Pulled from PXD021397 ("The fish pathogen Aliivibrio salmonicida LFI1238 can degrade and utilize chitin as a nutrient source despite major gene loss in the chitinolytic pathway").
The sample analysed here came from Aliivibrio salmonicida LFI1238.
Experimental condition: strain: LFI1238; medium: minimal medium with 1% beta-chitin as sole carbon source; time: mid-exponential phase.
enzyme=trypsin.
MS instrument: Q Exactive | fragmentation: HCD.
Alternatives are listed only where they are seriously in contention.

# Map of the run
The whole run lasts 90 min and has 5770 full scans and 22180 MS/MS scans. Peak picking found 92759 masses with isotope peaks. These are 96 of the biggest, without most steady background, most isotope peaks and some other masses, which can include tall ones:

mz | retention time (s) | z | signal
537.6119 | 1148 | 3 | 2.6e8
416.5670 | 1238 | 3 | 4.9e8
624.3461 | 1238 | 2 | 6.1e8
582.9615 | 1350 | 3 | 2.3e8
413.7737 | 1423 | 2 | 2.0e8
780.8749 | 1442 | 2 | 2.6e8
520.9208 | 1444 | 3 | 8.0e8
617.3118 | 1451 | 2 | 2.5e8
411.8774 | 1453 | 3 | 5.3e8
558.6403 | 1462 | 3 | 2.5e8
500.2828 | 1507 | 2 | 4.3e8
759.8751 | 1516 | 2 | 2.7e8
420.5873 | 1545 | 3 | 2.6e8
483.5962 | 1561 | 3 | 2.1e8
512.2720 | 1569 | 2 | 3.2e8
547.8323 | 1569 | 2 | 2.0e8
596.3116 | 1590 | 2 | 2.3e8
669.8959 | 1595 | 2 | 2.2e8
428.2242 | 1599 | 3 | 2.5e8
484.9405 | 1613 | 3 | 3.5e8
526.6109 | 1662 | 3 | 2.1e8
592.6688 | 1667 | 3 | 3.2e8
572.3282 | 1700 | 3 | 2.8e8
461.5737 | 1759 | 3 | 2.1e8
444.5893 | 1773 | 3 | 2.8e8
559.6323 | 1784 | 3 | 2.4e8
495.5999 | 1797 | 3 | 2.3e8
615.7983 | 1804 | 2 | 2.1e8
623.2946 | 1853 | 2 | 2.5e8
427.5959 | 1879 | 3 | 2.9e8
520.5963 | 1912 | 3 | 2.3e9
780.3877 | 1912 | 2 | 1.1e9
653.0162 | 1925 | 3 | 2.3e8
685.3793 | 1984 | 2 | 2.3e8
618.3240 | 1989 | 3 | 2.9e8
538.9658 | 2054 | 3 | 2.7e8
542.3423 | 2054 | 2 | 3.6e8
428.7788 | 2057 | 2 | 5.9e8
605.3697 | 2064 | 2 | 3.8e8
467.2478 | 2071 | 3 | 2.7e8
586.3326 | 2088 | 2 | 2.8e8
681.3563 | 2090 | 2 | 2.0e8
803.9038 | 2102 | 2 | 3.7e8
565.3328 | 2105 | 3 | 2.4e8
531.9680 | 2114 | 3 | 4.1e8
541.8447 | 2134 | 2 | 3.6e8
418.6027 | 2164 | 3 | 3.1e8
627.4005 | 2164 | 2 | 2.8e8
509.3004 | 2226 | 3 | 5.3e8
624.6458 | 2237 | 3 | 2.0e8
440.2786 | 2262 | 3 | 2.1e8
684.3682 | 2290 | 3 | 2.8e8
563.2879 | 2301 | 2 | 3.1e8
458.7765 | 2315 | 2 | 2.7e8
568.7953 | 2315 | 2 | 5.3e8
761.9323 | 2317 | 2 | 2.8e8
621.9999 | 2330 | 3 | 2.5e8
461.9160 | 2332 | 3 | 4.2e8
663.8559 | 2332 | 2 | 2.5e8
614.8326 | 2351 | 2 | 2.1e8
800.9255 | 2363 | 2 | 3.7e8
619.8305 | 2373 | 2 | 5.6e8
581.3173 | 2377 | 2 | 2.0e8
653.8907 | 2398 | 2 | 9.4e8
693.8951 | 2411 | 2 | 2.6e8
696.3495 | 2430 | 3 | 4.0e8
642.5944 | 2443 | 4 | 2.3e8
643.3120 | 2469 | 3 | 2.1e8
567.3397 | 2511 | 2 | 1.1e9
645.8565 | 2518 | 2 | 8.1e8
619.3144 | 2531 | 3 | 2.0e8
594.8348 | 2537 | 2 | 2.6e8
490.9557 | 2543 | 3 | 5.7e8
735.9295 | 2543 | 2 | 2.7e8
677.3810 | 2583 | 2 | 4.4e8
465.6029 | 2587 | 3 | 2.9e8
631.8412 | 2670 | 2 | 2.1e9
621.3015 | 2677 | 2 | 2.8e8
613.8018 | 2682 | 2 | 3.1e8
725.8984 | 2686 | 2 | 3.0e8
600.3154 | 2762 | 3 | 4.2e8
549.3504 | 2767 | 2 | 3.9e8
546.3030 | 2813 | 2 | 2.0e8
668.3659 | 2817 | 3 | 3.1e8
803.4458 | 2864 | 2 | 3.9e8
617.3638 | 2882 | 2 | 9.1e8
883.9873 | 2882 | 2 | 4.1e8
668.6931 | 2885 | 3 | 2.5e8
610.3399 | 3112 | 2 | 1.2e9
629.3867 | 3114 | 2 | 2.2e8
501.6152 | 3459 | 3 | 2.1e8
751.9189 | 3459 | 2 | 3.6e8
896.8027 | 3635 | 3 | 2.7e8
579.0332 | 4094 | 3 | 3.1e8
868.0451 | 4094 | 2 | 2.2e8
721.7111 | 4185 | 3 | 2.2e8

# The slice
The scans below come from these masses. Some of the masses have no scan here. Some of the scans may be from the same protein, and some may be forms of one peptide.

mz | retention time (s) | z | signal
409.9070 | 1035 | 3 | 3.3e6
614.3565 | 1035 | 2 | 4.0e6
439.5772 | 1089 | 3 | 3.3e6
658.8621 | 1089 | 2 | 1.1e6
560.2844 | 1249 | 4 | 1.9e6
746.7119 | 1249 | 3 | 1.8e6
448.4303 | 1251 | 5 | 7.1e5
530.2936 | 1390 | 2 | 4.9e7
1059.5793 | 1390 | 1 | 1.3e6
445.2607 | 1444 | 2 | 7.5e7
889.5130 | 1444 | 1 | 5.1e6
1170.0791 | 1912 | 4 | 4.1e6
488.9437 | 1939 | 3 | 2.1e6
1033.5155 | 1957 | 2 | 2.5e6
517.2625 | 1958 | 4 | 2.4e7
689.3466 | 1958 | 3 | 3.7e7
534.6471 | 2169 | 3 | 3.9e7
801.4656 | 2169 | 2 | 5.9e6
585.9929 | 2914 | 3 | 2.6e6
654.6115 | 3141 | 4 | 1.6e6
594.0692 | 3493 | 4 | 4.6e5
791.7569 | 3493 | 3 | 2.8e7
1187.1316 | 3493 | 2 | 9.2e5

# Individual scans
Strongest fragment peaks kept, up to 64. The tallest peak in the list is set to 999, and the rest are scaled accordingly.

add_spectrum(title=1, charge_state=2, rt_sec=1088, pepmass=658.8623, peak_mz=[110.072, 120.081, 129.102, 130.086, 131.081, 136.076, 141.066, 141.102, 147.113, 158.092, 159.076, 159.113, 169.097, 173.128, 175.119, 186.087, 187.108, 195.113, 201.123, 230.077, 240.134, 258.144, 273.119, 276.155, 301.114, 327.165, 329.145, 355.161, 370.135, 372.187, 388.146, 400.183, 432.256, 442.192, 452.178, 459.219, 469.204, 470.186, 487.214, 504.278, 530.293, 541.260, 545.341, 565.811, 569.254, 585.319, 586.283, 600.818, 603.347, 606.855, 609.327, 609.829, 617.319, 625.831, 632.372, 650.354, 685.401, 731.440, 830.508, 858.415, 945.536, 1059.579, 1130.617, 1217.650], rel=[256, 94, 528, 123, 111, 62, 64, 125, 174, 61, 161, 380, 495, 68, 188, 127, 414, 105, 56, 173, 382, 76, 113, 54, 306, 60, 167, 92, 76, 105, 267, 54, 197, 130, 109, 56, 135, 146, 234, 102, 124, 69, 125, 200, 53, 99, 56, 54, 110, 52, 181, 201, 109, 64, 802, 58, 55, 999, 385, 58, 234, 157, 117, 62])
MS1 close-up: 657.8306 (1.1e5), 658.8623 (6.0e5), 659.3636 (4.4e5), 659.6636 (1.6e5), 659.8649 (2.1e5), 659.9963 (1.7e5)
Interpretation: VSANDVVSIREK
How sure: firm
Protein: Small ribosomal subunit protein uS4 (rpsD, B6EPU8)
Interpreted peaks: 129.102 = y1-H2O+; 130.086 = y1-NH3+; 131.081 = internal SA-CO; 141.066 = internal SA-H2O; 147.113 = y1+; 158.092 = internal AN-CO; 159.076 = internal SA; 159.113 = a2+; 169.097 = b2-H2O+; 173.128 = internal SI-CO; 186.087 = internal AN; 187.108 = b2+; 201.123 = internal SI; 230.077 = internal ND; 240.134 = b3-H2O+; 258.144 = b3+; 273.119 = internal SAN; 276.155 = y2+; 301.114 = internal AND; 329.145 = internal NDV; 355.161 = b4-NH3+; 372.187 = b4+; 388.146 = internal SAND; 400.183 = internal ANDV; 432.256 = y3+; 459.219 = a5+; 469.204 = b5-H2O+; 470.186 = b5-NH3+; 487.214 = b5+; 530.293 = y9++; 545.341 = y4+; 565.811 = y10++; 569.254 = b6-NH3+; 586.283 = b6+; 600.818 = y11-NH3++; 609.327 = y11++; 609.829 = y11++ M+1; 632.372 = y5+; 650.354 = precursor-NH3++; 731.440 = y6+; 830.508 = y7+; 945.536 = y8+; 1059.579 = y9+; 1130.617 = y10+; 1217.650 = y11+

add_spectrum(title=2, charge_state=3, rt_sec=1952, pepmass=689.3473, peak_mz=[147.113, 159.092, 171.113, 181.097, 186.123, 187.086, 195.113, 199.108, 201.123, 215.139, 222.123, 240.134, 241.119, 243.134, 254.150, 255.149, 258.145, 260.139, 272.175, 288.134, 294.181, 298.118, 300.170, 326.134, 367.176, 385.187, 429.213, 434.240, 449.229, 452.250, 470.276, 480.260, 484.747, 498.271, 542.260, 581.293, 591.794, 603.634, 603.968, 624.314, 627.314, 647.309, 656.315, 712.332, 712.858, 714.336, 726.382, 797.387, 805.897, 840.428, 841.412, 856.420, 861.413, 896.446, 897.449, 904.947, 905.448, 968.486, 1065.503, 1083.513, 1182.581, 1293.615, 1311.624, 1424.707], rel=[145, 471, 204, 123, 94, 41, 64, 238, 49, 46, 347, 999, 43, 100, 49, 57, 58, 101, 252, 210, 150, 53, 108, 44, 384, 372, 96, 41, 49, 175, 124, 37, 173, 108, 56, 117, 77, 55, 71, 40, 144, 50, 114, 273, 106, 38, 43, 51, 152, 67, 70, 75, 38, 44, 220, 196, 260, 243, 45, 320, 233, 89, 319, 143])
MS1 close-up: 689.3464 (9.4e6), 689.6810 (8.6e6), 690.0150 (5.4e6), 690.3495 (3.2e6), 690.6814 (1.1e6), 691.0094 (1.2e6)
Interpretation: EKPTWIEVDAGKMEGTFK
How sure: firm
Protein: Small ribosomal subunit protein uS4 (rpsD, B6EPU8)
Interpreted peaks: 147.113 = y1+; 159.092 = Imm-W; 171.113 = internal PT-CO; 181.097 = internal PT-H2O; 186.123 = internal GK; 199.108 = internal PT; 215.139 = internal IE-CO; 240.134 = b2-H2O+; 241.119 = b2-NH3+; 243.134 = internal IE; 258.145 = b2+; 260.139 = internal TW-CO; 272.175 = internal WI-CO; 288.134 = internal TW; 294.181 = y2+; 300.170 = internal WI; 367.176 = internal PTW-H2O; 385.187 = internal PTW; 429.213 = internal WIE; 434.240 = y4-H2O+; 449.229 = y8++; 452.250 = y4+; 484.747 = y9++; 498.271 = internal PTWI; 542.260 = y10++; 581.293 = y5+; 591.794 = y11++; 603.634 = y16+++; 603.968 = y16+++ M+1; 624.314 = b5-H2O+; 627.314 = internal PTWIE; 647.309 = y12-H2O++; 656.315 = y12++; 712.332 = y6+; 712.858 = y13++; 726.382 = internal PTWIEV; 797.387 = y14-NH3++; 805.897 = y14++; 840.428 = y7+; 856.420 = y15++; 897.449 = y8+; 904.947 = y16++; 905.448 = y16++ M+1; 968.486 = y9+; 1065.503 = y10-H2O+; 1083.513 = y10+; 1182.581 = y11+; 1293.615 = y12-H2O+; 1311.624 = y12+; 1424.707 = y13+

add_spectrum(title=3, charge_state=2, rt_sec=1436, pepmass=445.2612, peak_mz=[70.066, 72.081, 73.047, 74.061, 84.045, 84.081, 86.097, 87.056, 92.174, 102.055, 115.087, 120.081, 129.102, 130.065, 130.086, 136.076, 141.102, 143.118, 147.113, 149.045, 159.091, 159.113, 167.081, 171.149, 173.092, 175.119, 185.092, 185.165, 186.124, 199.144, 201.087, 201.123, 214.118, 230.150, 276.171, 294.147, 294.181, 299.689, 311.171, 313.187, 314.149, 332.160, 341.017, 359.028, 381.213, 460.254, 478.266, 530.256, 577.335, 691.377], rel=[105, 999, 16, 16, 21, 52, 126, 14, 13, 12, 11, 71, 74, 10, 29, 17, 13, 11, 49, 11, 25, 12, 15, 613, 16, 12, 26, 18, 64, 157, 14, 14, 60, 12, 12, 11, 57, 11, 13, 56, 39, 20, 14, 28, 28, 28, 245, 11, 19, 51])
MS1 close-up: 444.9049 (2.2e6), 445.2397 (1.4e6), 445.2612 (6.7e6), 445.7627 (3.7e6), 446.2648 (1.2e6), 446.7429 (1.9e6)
Interpretation: VVNVPSFK
How sure: firm
Protein: Small ribosomal subunit protein uS4 (rpsD, B6EPU8)
Interpreted peaks: 70.066 = Imm-P; 72.081 = Imm-V; 84.081 = Imm-K-NH3; 87.056 = Imm-N; 120.081 = Imm-F; 129.102 = y1-H2O+; 130.086 = y1-NH3+; 147.113 = y1+; 167.081 = internal PS-H2O; 171.149 = a2+; 185.092 = internal PS; 186.124 = internal VN-CO; 199.144 = b2+; 214.118 = internal VN; 276.171 = y2-H2O+; 294.181 = y2+; 311.171 = internal NVP; 313.187 = b3+; 314.149 = internal PSF-H2O; 332.160 = internal PSF; 381.213 = y3+; 460.254 = y4-H2O+; 478.266 = y4+; 577.335 = y5+; 691.377 = y6+

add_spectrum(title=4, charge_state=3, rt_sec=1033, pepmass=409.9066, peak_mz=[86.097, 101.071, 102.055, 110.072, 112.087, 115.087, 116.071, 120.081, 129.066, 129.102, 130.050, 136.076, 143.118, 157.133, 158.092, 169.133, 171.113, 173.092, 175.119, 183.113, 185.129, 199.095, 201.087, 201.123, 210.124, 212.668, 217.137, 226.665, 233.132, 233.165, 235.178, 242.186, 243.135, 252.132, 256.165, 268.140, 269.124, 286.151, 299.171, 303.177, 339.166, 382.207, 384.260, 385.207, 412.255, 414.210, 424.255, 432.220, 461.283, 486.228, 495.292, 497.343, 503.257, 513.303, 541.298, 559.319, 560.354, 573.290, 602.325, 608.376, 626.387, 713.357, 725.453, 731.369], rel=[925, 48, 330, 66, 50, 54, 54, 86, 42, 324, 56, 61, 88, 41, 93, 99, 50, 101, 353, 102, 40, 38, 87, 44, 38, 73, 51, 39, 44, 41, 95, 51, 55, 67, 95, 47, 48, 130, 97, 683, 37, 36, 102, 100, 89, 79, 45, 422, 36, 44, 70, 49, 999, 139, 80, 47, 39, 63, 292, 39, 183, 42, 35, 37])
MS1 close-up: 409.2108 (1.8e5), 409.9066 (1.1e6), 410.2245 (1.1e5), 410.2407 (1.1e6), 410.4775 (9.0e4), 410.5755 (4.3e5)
Interpretation: IKAALEVAEQR
How sure: firm
Protein: Small ribosomal subunit protein uS4 (rpsD, B6EPU8)
Interpreted peaks: 86.097 = Imm-L/I; 101.071 = Imm-Q; 102.055 = Imm-E; 112.087 = Imm-R-NH3; 143.118 = internal VA-CO; 157.133 = internal AL-CO; 158.092 = y1-NH3+; 171.113 = internal VA; 173.092 = internal AE-CO; 175.119 = y1+; 185.129 = internal AL; 201.087 = internal AE; 242.186 = b2+; 243.135 = internal LE; 252.132 = y4++; 256.165 = internal AAL; 286.151 = y2-NH3+; 303.177 = y2+; 384.260 = b4+; 385.207 = internal AALE; 414.210 = y3-H2O+; 432.220 = y3+; 486.228 = y4-NH3+; 497.343 = b5+; 503.257 = y4+; 602.325 = y5+; 608.376 = b6-H2O+; 626.387 = b6+; 713.357 = y6-H2O+; 725.453 = b7+; 731.369 = y6+

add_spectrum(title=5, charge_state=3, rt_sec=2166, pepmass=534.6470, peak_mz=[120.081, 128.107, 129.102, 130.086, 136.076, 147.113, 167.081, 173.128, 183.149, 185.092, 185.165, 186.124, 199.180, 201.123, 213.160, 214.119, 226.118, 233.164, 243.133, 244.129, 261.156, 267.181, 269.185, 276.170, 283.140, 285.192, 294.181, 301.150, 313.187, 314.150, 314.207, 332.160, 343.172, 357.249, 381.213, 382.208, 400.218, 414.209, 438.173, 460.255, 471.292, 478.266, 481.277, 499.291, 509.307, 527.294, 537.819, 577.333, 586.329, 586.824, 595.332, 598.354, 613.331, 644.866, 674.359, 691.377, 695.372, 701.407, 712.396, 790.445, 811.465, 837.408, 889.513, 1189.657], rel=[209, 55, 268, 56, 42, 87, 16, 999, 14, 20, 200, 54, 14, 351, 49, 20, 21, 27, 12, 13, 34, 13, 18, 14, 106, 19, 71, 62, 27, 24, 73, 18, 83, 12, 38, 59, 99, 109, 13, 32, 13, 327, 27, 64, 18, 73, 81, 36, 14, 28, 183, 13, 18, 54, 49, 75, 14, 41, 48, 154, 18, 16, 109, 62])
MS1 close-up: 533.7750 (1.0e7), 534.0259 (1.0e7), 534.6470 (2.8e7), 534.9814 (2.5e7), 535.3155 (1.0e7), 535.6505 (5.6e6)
Against scan 3, this peptide measures about 712.41 Da heavier. The peaks in common include scan 3's y1+, y2+, y3+, y4+, y5+ and y6+.
Interpretation: SILVN(deam)GKVVNVPSFK
How sure: firm
Protein: Small ribosomal subunit protein uS4 (rpsD, B6EPU8)
Interpreted peaks: 120.081 = Imm-F; 129.102 = y1-H2O+; 130.086 = y1-NH3+; 147.113 = y1+; 167.081 = internal PS-H2O; 173.128 = a2+; 185.092 = internal PS; 185.165 = internal LV-CO; 186.124 = internal GK; 201.123 = b2+; 213.160 = internal LV; 214.119 = internal VN; 276.170 = y2-H2O+; 285.192 = internal GKV; 294.181 = y2+; 301.150 = internal N(deam)GK; 313.187 = internal VVN; 314.150 = internal PSF-H2O; 314.207 = b3+; 332.160 = internal PSF; 381.213 = y3+; 400.218 = internal VN(deam)GK; 460.255 = y4-H2O+; 478.266 = y4+; 509.307 = y9++; 537.819 = y10++; 577.333 = y5+; 586.329 = y11-H2O++; 586.824 = y11-NH3++; 595.332 = y11++; 644.866 = y12++; 691.377 = y6+; 701.407 = y13++; 790.445 = y7+; 889.513 = y8+; 1189.657 = y11+

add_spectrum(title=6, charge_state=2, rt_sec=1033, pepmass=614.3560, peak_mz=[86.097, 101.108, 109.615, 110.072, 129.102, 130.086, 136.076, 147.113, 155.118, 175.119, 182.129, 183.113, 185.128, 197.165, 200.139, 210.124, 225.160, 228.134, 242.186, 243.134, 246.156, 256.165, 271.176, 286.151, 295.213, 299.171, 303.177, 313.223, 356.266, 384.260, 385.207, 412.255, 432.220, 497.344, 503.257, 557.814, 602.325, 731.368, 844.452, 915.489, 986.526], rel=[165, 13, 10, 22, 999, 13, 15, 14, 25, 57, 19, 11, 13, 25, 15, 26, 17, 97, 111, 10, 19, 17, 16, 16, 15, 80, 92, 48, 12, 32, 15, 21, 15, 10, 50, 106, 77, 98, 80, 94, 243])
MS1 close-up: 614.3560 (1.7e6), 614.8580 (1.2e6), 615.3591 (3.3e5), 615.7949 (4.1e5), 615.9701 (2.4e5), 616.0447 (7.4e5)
The same neutral mass as scan 4, in a different charge state and at about the same time. Shared peaks include scan 4's b4+, b5+, y1+, y2+, y3+, y4+, y5+ and y6+.
Interpretation: IKAALEVAEQR
How sure: firm
Protein: Small ribosomal subunit protein uS4 (rpsD, B6EPU8)
Interpreted peaks: 86.097 = Imm-L/I; 101.108 = Imm-K; 175.119 = y1+; 185.128 = internal AL; 200.139 = internal KA; 225.160 = b2-NH3+; 242.186 = b2+; 243.134 = internal LE; 256.165 = internal AAL; 271.176 = internal KAA; 286.151 = y2-NH3+; 295.213 = b3-H2O+; 303.177 = y2+; 313.223 = b3+; 356.266 = a4+; 384.260 = b4+; 385.207 = internal AALE; 432.220 = y3+; 497.344 = b5+; 503.257 = y4+; 557.814 = y10++; 602.325 = y5+; 731.368 = y6+; 844.452 = y7+; 915.489 = y8+; 986.526 = y9+

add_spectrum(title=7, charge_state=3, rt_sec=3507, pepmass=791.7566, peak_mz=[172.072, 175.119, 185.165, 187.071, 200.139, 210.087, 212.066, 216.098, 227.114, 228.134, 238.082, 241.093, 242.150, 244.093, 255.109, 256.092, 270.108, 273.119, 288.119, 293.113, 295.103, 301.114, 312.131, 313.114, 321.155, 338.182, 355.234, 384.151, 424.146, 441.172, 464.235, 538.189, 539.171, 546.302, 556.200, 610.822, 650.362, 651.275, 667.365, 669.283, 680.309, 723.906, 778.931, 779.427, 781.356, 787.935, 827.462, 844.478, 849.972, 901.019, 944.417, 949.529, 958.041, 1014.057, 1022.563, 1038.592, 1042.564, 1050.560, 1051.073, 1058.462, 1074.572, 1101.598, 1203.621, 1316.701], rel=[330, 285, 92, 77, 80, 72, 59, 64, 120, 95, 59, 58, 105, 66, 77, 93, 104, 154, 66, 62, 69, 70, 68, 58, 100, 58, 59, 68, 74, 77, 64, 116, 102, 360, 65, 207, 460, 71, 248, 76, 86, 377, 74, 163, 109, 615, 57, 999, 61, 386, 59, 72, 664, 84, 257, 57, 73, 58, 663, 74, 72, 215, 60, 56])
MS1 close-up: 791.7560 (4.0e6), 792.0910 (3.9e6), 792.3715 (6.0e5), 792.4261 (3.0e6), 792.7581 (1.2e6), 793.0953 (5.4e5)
Interpretation: GNTGENLLQLLEGRLDNVVYR
How sure: firm
Protein: Small ribosomal subunit protein uS4 (rpsD, B6EPU8)
Interpreted peaks: 172.072 = b2+; 175.119 = y1+; 187.071 = internal GE; 200.139 = internal NL-CO; 216.098 = internal NT; 228.134 = internal NL; 242.150 = internal LQ; 244.093 = internal EN; 255.109 = b3-H2O+; 256.092 = b3-NH3+; 270.108 = internal TGE-H2O; 273.119 = b3+; 288.119 = internal TGE; 301.114 = internal GEN; 312.131 = b4-H2O+; 313.114 = b4-NH3+; 321.155 = y2-NH3+; 338.182 = y2+; 355.234 = internal LLQ; 441.172 = b5-H2O+; 546.302 = y9++; 556.200 = b6-NH3+; 610.822 = y10++; 650.362 = y5+; 667.365 = y11++; 669.283 = b7-NH3+; 723.906 = y12++; 778.931 = y13-H2O++; 779.427 = y13-NH3++; 787.935 = y13++; 844.478 = y14++; 901.019 = y15++; 949.529 = y16-NH3++; 958.041 = y16++; 1014.057 = y17-NH3++; 1022.563 = y17++; 1042.564 = y18-NH3++; 1051.073 = y18++; 1074.572 = y9-NH3+; 1101.598 = y19++; 1203.621 = y10-NH3+; 1316.701 = y11-NH3+
Looks chimeric with: IVGYFETDFMLNYTTDSETK/3 at m/z 792.03, with 464.235 = y4+; 680.309 = y6+; 781.356 = y7+; 944.417 = y8+; 1058.462 = y9+

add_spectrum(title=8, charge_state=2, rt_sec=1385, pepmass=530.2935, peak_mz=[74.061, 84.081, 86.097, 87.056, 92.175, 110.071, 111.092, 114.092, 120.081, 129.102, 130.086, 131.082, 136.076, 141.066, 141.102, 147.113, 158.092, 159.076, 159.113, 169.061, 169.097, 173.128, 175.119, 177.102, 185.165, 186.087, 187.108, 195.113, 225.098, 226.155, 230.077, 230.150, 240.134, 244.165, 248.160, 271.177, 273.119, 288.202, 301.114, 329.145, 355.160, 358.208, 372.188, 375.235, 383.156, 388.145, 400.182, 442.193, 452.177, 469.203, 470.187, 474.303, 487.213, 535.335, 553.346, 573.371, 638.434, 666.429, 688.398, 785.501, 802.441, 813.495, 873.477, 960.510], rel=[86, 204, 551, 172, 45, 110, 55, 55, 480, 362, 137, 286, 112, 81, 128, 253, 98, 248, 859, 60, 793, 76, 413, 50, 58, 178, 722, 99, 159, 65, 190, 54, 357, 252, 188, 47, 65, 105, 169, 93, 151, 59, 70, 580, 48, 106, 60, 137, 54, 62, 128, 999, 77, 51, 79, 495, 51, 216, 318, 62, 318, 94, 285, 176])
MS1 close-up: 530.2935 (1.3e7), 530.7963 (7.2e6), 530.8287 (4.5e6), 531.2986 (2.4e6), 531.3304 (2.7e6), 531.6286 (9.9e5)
Relative to scan 1, this peptide measures about 257.14 Da lighter. The peaks in common include scan 1's b2+, b4+ and b5+. Moved by the same mass: scan 1's y3+ to 175.119 (y1+ here), y4+ to 288.202 (y2+ here), y5+ to 375.235 (y3+ here), y6+ to 474.303 (y4+ here), y7+ to 573.371 (y5+ here).
Interpretation: VSANDVVSIR
How sure: firm
Protein: Small ribosomal subunit protein uS4 (rpsD, B6EPU8)
Interpreted peaks: 86.097 = Imm-L/I; 87.056 = Imm-N; 131.082 = internal SA-CO; 141.066 = internal SA-H2O; 158.092 = y1-NH3+; 159.076 = internal SA; 159.113 = a2+; 169.097 = b2-H2O+; 175.119 = y1+; 186.087 = internal AN; 187.108 = b2+; 230.077 = internal ND; 230.150 = a3+; 240.134 = b3-H2O+; 271.177 = y2-NH3+; 273.119 = internal SAN; 288.202 = y2+; 301.114 = internal AND; 329.145 = internal NDV; 355.160 = b4-NH3+; 358.208 = y3-NH3+; 372.188 = b4+; 375.235 = y3+; 388.145 = internal SAND; 400.182 = internal ANDV; 469.203 = b5-H2O+; 470.187 = b5-NH3+; 474.303 = y4+; 487.213 = b5+; 573.371 = y5+; 688.398 = y6+; 802.441 = y7+; 873.477 = y8+; 960.510 = y9+

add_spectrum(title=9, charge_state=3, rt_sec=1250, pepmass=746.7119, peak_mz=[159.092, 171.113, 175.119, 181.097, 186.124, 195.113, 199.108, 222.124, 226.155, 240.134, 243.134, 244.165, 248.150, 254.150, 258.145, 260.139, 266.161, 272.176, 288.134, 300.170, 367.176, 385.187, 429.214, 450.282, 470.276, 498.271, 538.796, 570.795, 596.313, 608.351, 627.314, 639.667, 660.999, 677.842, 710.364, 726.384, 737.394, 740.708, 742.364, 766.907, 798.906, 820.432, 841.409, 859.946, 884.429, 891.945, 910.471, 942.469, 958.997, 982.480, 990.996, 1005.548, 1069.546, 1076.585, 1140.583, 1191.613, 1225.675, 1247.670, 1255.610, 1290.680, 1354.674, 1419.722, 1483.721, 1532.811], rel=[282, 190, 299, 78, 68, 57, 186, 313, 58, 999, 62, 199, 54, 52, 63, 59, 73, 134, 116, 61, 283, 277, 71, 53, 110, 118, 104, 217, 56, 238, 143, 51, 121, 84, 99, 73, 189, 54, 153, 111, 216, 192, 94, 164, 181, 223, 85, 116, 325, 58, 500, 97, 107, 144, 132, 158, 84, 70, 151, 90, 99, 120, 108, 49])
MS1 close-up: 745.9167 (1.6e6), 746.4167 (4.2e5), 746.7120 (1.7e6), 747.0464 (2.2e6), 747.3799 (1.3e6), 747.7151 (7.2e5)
Relative to scan 2, the neutral mass is about 172.09 Da heavier. The peaks in common include that scan's b2+. Shifted by that mass, divided by the ion's charge: that scan's y6+ to 884.429 (y7+ here), y8+ to 1069.546 (y9+ here), y9+ to 1140.583 (y10+ here), y9++ to 570.795 (y10++ here), y10+ to 1255.610 (y11+ here).
Interpretation: EKPTWIEVDAGKM(ox)EGTFKR
How sure: firm
Protein: Small ribosomal subunit protein uS4 (rpsD, B6EPU8)
Interpreted peaks: 159.092 = Imm-W; 171.113 = internal PT-CO; 175.119 = y1+; 181.097 = internal PT-H2O; 186.124 = internal GK; 199.108 = internal PT; 226.155 = internal KP; 240.134 = b2-H2O+; 243.134 = internal IE; 258.145 = b2+; 260.139 = internal TW-CO; 272.176 = internal WI-CO; 288.134 = internal TW; 300.170 = internal WI; 367.176 = internal PTW-H2O; 385.187 = internal PTW; 429.214 = internal WIE; 450.282 = y3+; 498.271 = internal PTWI; 538.796 = y10-CH4SO++; 570.795 = y10++; 608.351 = y5+; 627.314 = internal PTWIE; 660.999 = y17+++; 710.364 = y13-CH4SO++; 726.384 = internal PTWIEV; 737.394 = y6+; 740.708 = precursor-H2O+++; 742.364 = y13++; 766.907 = y14-CH4SO++; 798.906 = y14++; 820.432 = y7-CH4SO+; 859.946 = y15-CH4SO++; 884.429 = y7+; 891.945 = y15++; 910.471 = y16-CH4SO++; 942.469 = y16++; 958.997 = y17-CH4SO++; 982.480 = y17-NH3++; 990.996 = y17++; 1005.548 = y9-CH4SO+; 1069.546 = y9+; 1076.585 = y10-CH4SO+; 1140.583 = y10+; 1191.613 = y11-CH4SO+; 1255.610 = y11+; 1290.680 = y12-CH4SO+; 1419.722 = y13-CH4SO+; 1483.721 = y13+; 1532.811 = y14-CH4SO+

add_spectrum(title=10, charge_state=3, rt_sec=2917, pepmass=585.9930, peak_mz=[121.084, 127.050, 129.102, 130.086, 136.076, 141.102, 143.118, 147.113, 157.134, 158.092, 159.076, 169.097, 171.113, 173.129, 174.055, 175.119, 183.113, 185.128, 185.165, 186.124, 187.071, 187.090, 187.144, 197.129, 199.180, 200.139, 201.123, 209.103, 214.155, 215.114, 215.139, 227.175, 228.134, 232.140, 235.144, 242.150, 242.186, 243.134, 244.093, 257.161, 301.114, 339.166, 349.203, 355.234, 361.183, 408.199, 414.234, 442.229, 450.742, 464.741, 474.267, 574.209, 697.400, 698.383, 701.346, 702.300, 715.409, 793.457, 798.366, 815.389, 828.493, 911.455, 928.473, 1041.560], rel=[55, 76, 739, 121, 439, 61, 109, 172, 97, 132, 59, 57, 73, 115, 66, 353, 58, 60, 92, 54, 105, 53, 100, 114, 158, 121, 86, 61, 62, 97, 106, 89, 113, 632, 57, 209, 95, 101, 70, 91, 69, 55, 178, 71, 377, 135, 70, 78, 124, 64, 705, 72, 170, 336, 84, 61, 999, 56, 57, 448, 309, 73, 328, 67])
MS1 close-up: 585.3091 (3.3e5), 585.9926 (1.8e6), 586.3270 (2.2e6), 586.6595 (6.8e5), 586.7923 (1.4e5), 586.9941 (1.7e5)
Interpretation: IKGN(deam)TGENLLQLLEGR
How sure: good
Protein: Small ribosomal subunit protein uS4 (rpsD, B6EPU8)
Interpreted peaks: 141.102 = b3-H2O++; 158.092 = y1-NH3+; 159.076 = internal TG; 175.119 = y1+; 186.124 = internal KG; 187.071 = internal GE; 199.180 = internal LL-CO; 200.139 = internal NL-CO; 214.155 = internal LQ-CO; 215.114 = y2-NH3+; 215.139 = internal LE-CO; 227.175 = internal LL; 228.134 = internal NL; 232.140 = y2+; 242.150 = internal LQ; 242.186 = b2+; 243.134 = internal LE; 244.093 = internal EN; 301.114 = internal GEN; 349.203 = y6-H2O++; 355.234 = internal LLQ; 361.183 = y3+; 408.199 = b8++; 414.234 = b4+; 464.741 = b9++; 474.267 = y4+; 697.400 = y6-H2O+; 701.346 = b7+; 715.409 = y6+; 798.366 = b8-NH3+; 815.389 = b8+; 828.493 = y7+; 911.455 = b9-NH3+; 928.473 = b9+; 1041.560 = b10+

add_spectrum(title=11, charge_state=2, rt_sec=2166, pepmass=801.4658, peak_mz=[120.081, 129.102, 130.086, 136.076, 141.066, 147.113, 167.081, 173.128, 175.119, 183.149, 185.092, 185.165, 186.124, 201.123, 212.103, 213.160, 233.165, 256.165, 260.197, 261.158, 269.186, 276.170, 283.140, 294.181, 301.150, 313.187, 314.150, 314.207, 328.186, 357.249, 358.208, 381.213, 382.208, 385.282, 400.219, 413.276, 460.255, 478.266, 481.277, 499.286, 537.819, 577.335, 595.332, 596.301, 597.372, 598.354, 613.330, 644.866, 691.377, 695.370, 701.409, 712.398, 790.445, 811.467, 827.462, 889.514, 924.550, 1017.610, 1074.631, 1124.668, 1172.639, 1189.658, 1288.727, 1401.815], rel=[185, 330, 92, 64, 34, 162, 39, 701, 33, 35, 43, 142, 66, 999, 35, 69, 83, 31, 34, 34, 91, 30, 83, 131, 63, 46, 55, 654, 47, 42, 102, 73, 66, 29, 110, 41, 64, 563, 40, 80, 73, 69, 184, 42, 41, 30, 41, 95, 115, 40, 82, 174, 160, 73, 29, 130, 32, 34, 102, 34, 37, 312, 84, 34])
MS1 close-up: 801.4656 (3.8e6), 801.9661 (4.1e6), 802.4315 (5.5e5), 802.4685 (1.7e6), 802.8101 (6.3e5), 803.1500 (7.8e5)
Same neutral mass as scan 5, in a different charge state and at about the same time. Shared peaks include that scan's y6+, y7+, y8+, y10++, y11+, y11++, y12++ and y13++.
Interpretation: SILVN(deam)GKVVNVPSFK
How sure: firm
Protein: Small ribosomal subunit protein uS4 (rpsD, B6EPU8)
Interpreted peaks: 120.081 = Imm-F; 129.102 = y1-H2O+; 130.086 = y1-NH3+; 147.113 = y1+; 167.081 = internal PS-H2O; 173.128 = a2+; 185.092 = internal PS; 185.165 = internal LV-CO; 186.124 = internal GK; 201.123 = b2+; 213.160 = internal LV; 276.170 = y2-H2O+; 294.181 = y2+; 301.150 = internal N(deam)GK; 313.187 = internal VVN; 314.207 = b3+; 328.186 = internal LVN(deam); 381.213 = y3+; 385.282 = a4+; 400.219 = internal VN(deam)GK; 413.276 = b4+; 460.255 = y4-H2O+; 478.266 = y4+; 537.819 = y10++; 577.335 = y5+; 595.332 = y11++; 644.866 = y12++; 691.377 = y6+; 701.409 = y13++; 790.445 = y7+; 889.514 = y8+; 1017.610 = y9+; 1074.631 = y10+; 1124.668 = b11+; 1172.639 = y11-NH3+; 1189.658 = y11+; 1288.727 = y12+; 1401.815 = y13+

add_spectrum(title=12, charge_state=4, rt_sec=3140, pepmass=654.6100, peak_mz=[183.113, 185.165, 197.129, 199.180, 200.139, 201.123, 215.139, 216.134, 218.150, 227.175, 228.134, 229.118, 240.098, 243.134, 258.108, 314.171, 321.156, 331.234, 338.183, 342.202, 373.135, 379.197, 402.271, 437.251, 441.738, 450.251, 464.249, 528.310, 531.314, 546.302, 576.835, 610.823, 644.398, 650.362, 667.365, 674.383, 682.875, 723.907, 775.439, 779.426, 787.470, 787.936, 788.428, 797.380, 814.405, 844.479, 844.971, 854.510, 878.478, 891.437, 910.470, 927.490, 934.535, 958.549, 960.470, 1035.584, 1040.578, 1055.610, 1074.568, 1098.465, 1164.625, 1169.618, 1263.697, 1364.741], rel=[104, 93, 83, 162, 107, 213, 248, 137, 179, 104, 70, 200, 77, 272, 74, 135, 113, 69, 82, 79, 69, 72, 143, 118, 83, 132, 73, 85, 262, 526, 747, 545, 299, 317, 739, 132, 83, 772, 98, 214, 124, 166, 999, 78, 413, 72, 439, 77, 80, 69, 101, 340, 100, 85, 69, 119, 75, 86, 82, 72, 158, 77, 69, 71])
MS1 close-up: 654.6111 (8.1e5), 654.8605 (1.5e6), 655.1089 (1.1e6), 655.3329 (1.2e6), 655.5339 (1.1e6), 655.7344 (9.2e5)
Against scan 7, the neutral mass is about 242.16 Da heavier. Shared peaks include scan 7's y2+, y5+, y9++, y10++, y11++ and y12++.
Interpretation: IKGNTGENLLQ(deam)LLEGRLDNVVYR
How sure: firm
Protein: Small ribosomal subunit protein uS4 (rpsD, B6EPU8)
Interpreted peaks: 199.180 = internal LL-CO; 200.139 = internal NL-CO; 201.123 = internal LD-CO; 215.139 = internal LQ(deam)-CO; 227.175 = internal LL; 228.134 = internal NL; 229.118 = internal LD; 243.134 = internal LQ(deam); 321.156 = y2-NH3+; 338.183 = y2+; 437.251 = y3+; 464.249 = b9++; 546.302 = y9++; 610.823 = y10++; 650.362 = y5+; 667.365 = y11++; 723.907 = y12++; 779.426 = y13-H2O++; 788.428 = y13++; 797.380 = b8-NH3+; 814.405 = b8+; 844.971 = y14++; 878.478 = y7+; 910.470 = b9-NH3+; 927.490 = b9+; 1040.578 = b10+; 1074.568 = y9-NH3+; 1169.618 = b11+

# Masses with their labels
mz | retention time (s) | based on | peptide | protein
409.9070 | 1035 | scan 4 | IKAALEVAEQR | rpsD
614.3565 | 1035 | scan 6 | IKAALEVAEQR | rpsD
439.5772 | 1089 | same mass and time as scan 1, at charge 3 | VSANDVVSIREK | rpsD
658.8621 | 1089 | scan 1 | VSANDVVSIREK | rpsD
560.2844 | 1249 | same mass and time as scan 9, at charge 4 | EKPTWIEVDAGKM(ox)EGTFKR | rpsD
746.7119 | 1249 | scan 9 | EKPTWIEVDAGKM(ox)EGTFKR | rpsD
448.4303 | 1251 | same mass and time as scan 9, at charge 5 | EKPTWIEVDAGKM(ox)EGTFKR | rpsD
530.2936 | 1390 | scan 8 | VSANDVVSIR | rpsD
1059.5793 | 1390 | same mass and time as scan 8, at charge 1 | VSANDVVSIR | rpsD
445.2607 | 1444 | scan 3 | VVNVPSFK | rpsD
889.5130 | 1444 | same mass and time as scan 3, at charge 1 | VVNVPSFK | rpsD
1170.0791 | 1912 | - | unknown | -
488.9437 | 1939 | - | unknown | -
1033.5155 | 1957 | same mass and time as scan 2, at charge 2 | EKPTWIEVDAGKMEGTFK | rpsD
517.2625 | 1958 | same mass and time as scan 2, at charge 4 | EKPTWIEVDAGKMEGTFK | rpsD
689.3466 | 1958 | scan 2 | EKPTWIEVDAGKMEGTFK | rpsD
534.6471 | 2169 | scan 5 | SILVN(deam)GKVVNVPSFK | rpsD
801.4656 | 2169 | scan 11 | SILVN(deam)GKVVNVPSFK | rpsD
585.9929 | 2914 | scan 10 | IKGN(deam)TGENLLQLLEGR | rpsD
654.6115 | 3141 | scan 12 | IKGNTGENLLQ(deam)LLEGRLDNVVYR | rpsD
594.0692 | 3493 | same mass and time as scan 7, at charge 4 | GNTGENLLQLLEGRLDNVVYR | rpsD
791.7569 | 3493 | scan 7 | GNTGENLLQLLEGRLDNVVYR | rpsD
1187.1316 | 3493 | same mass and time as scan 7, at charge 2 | GNTGENLLQLLEGRLDNVVYR | rpsD

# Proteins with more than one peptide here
- Scans 1, 2, 3, 4, 5, 6, 7, 8, 9, 10, 11 and 12: 10 peptides of Small ribosomal subunit protein uS4 (rpsD, B6EPU8). These scans cover residues 82-104, 122-148 and 155-184 of its 206 residues.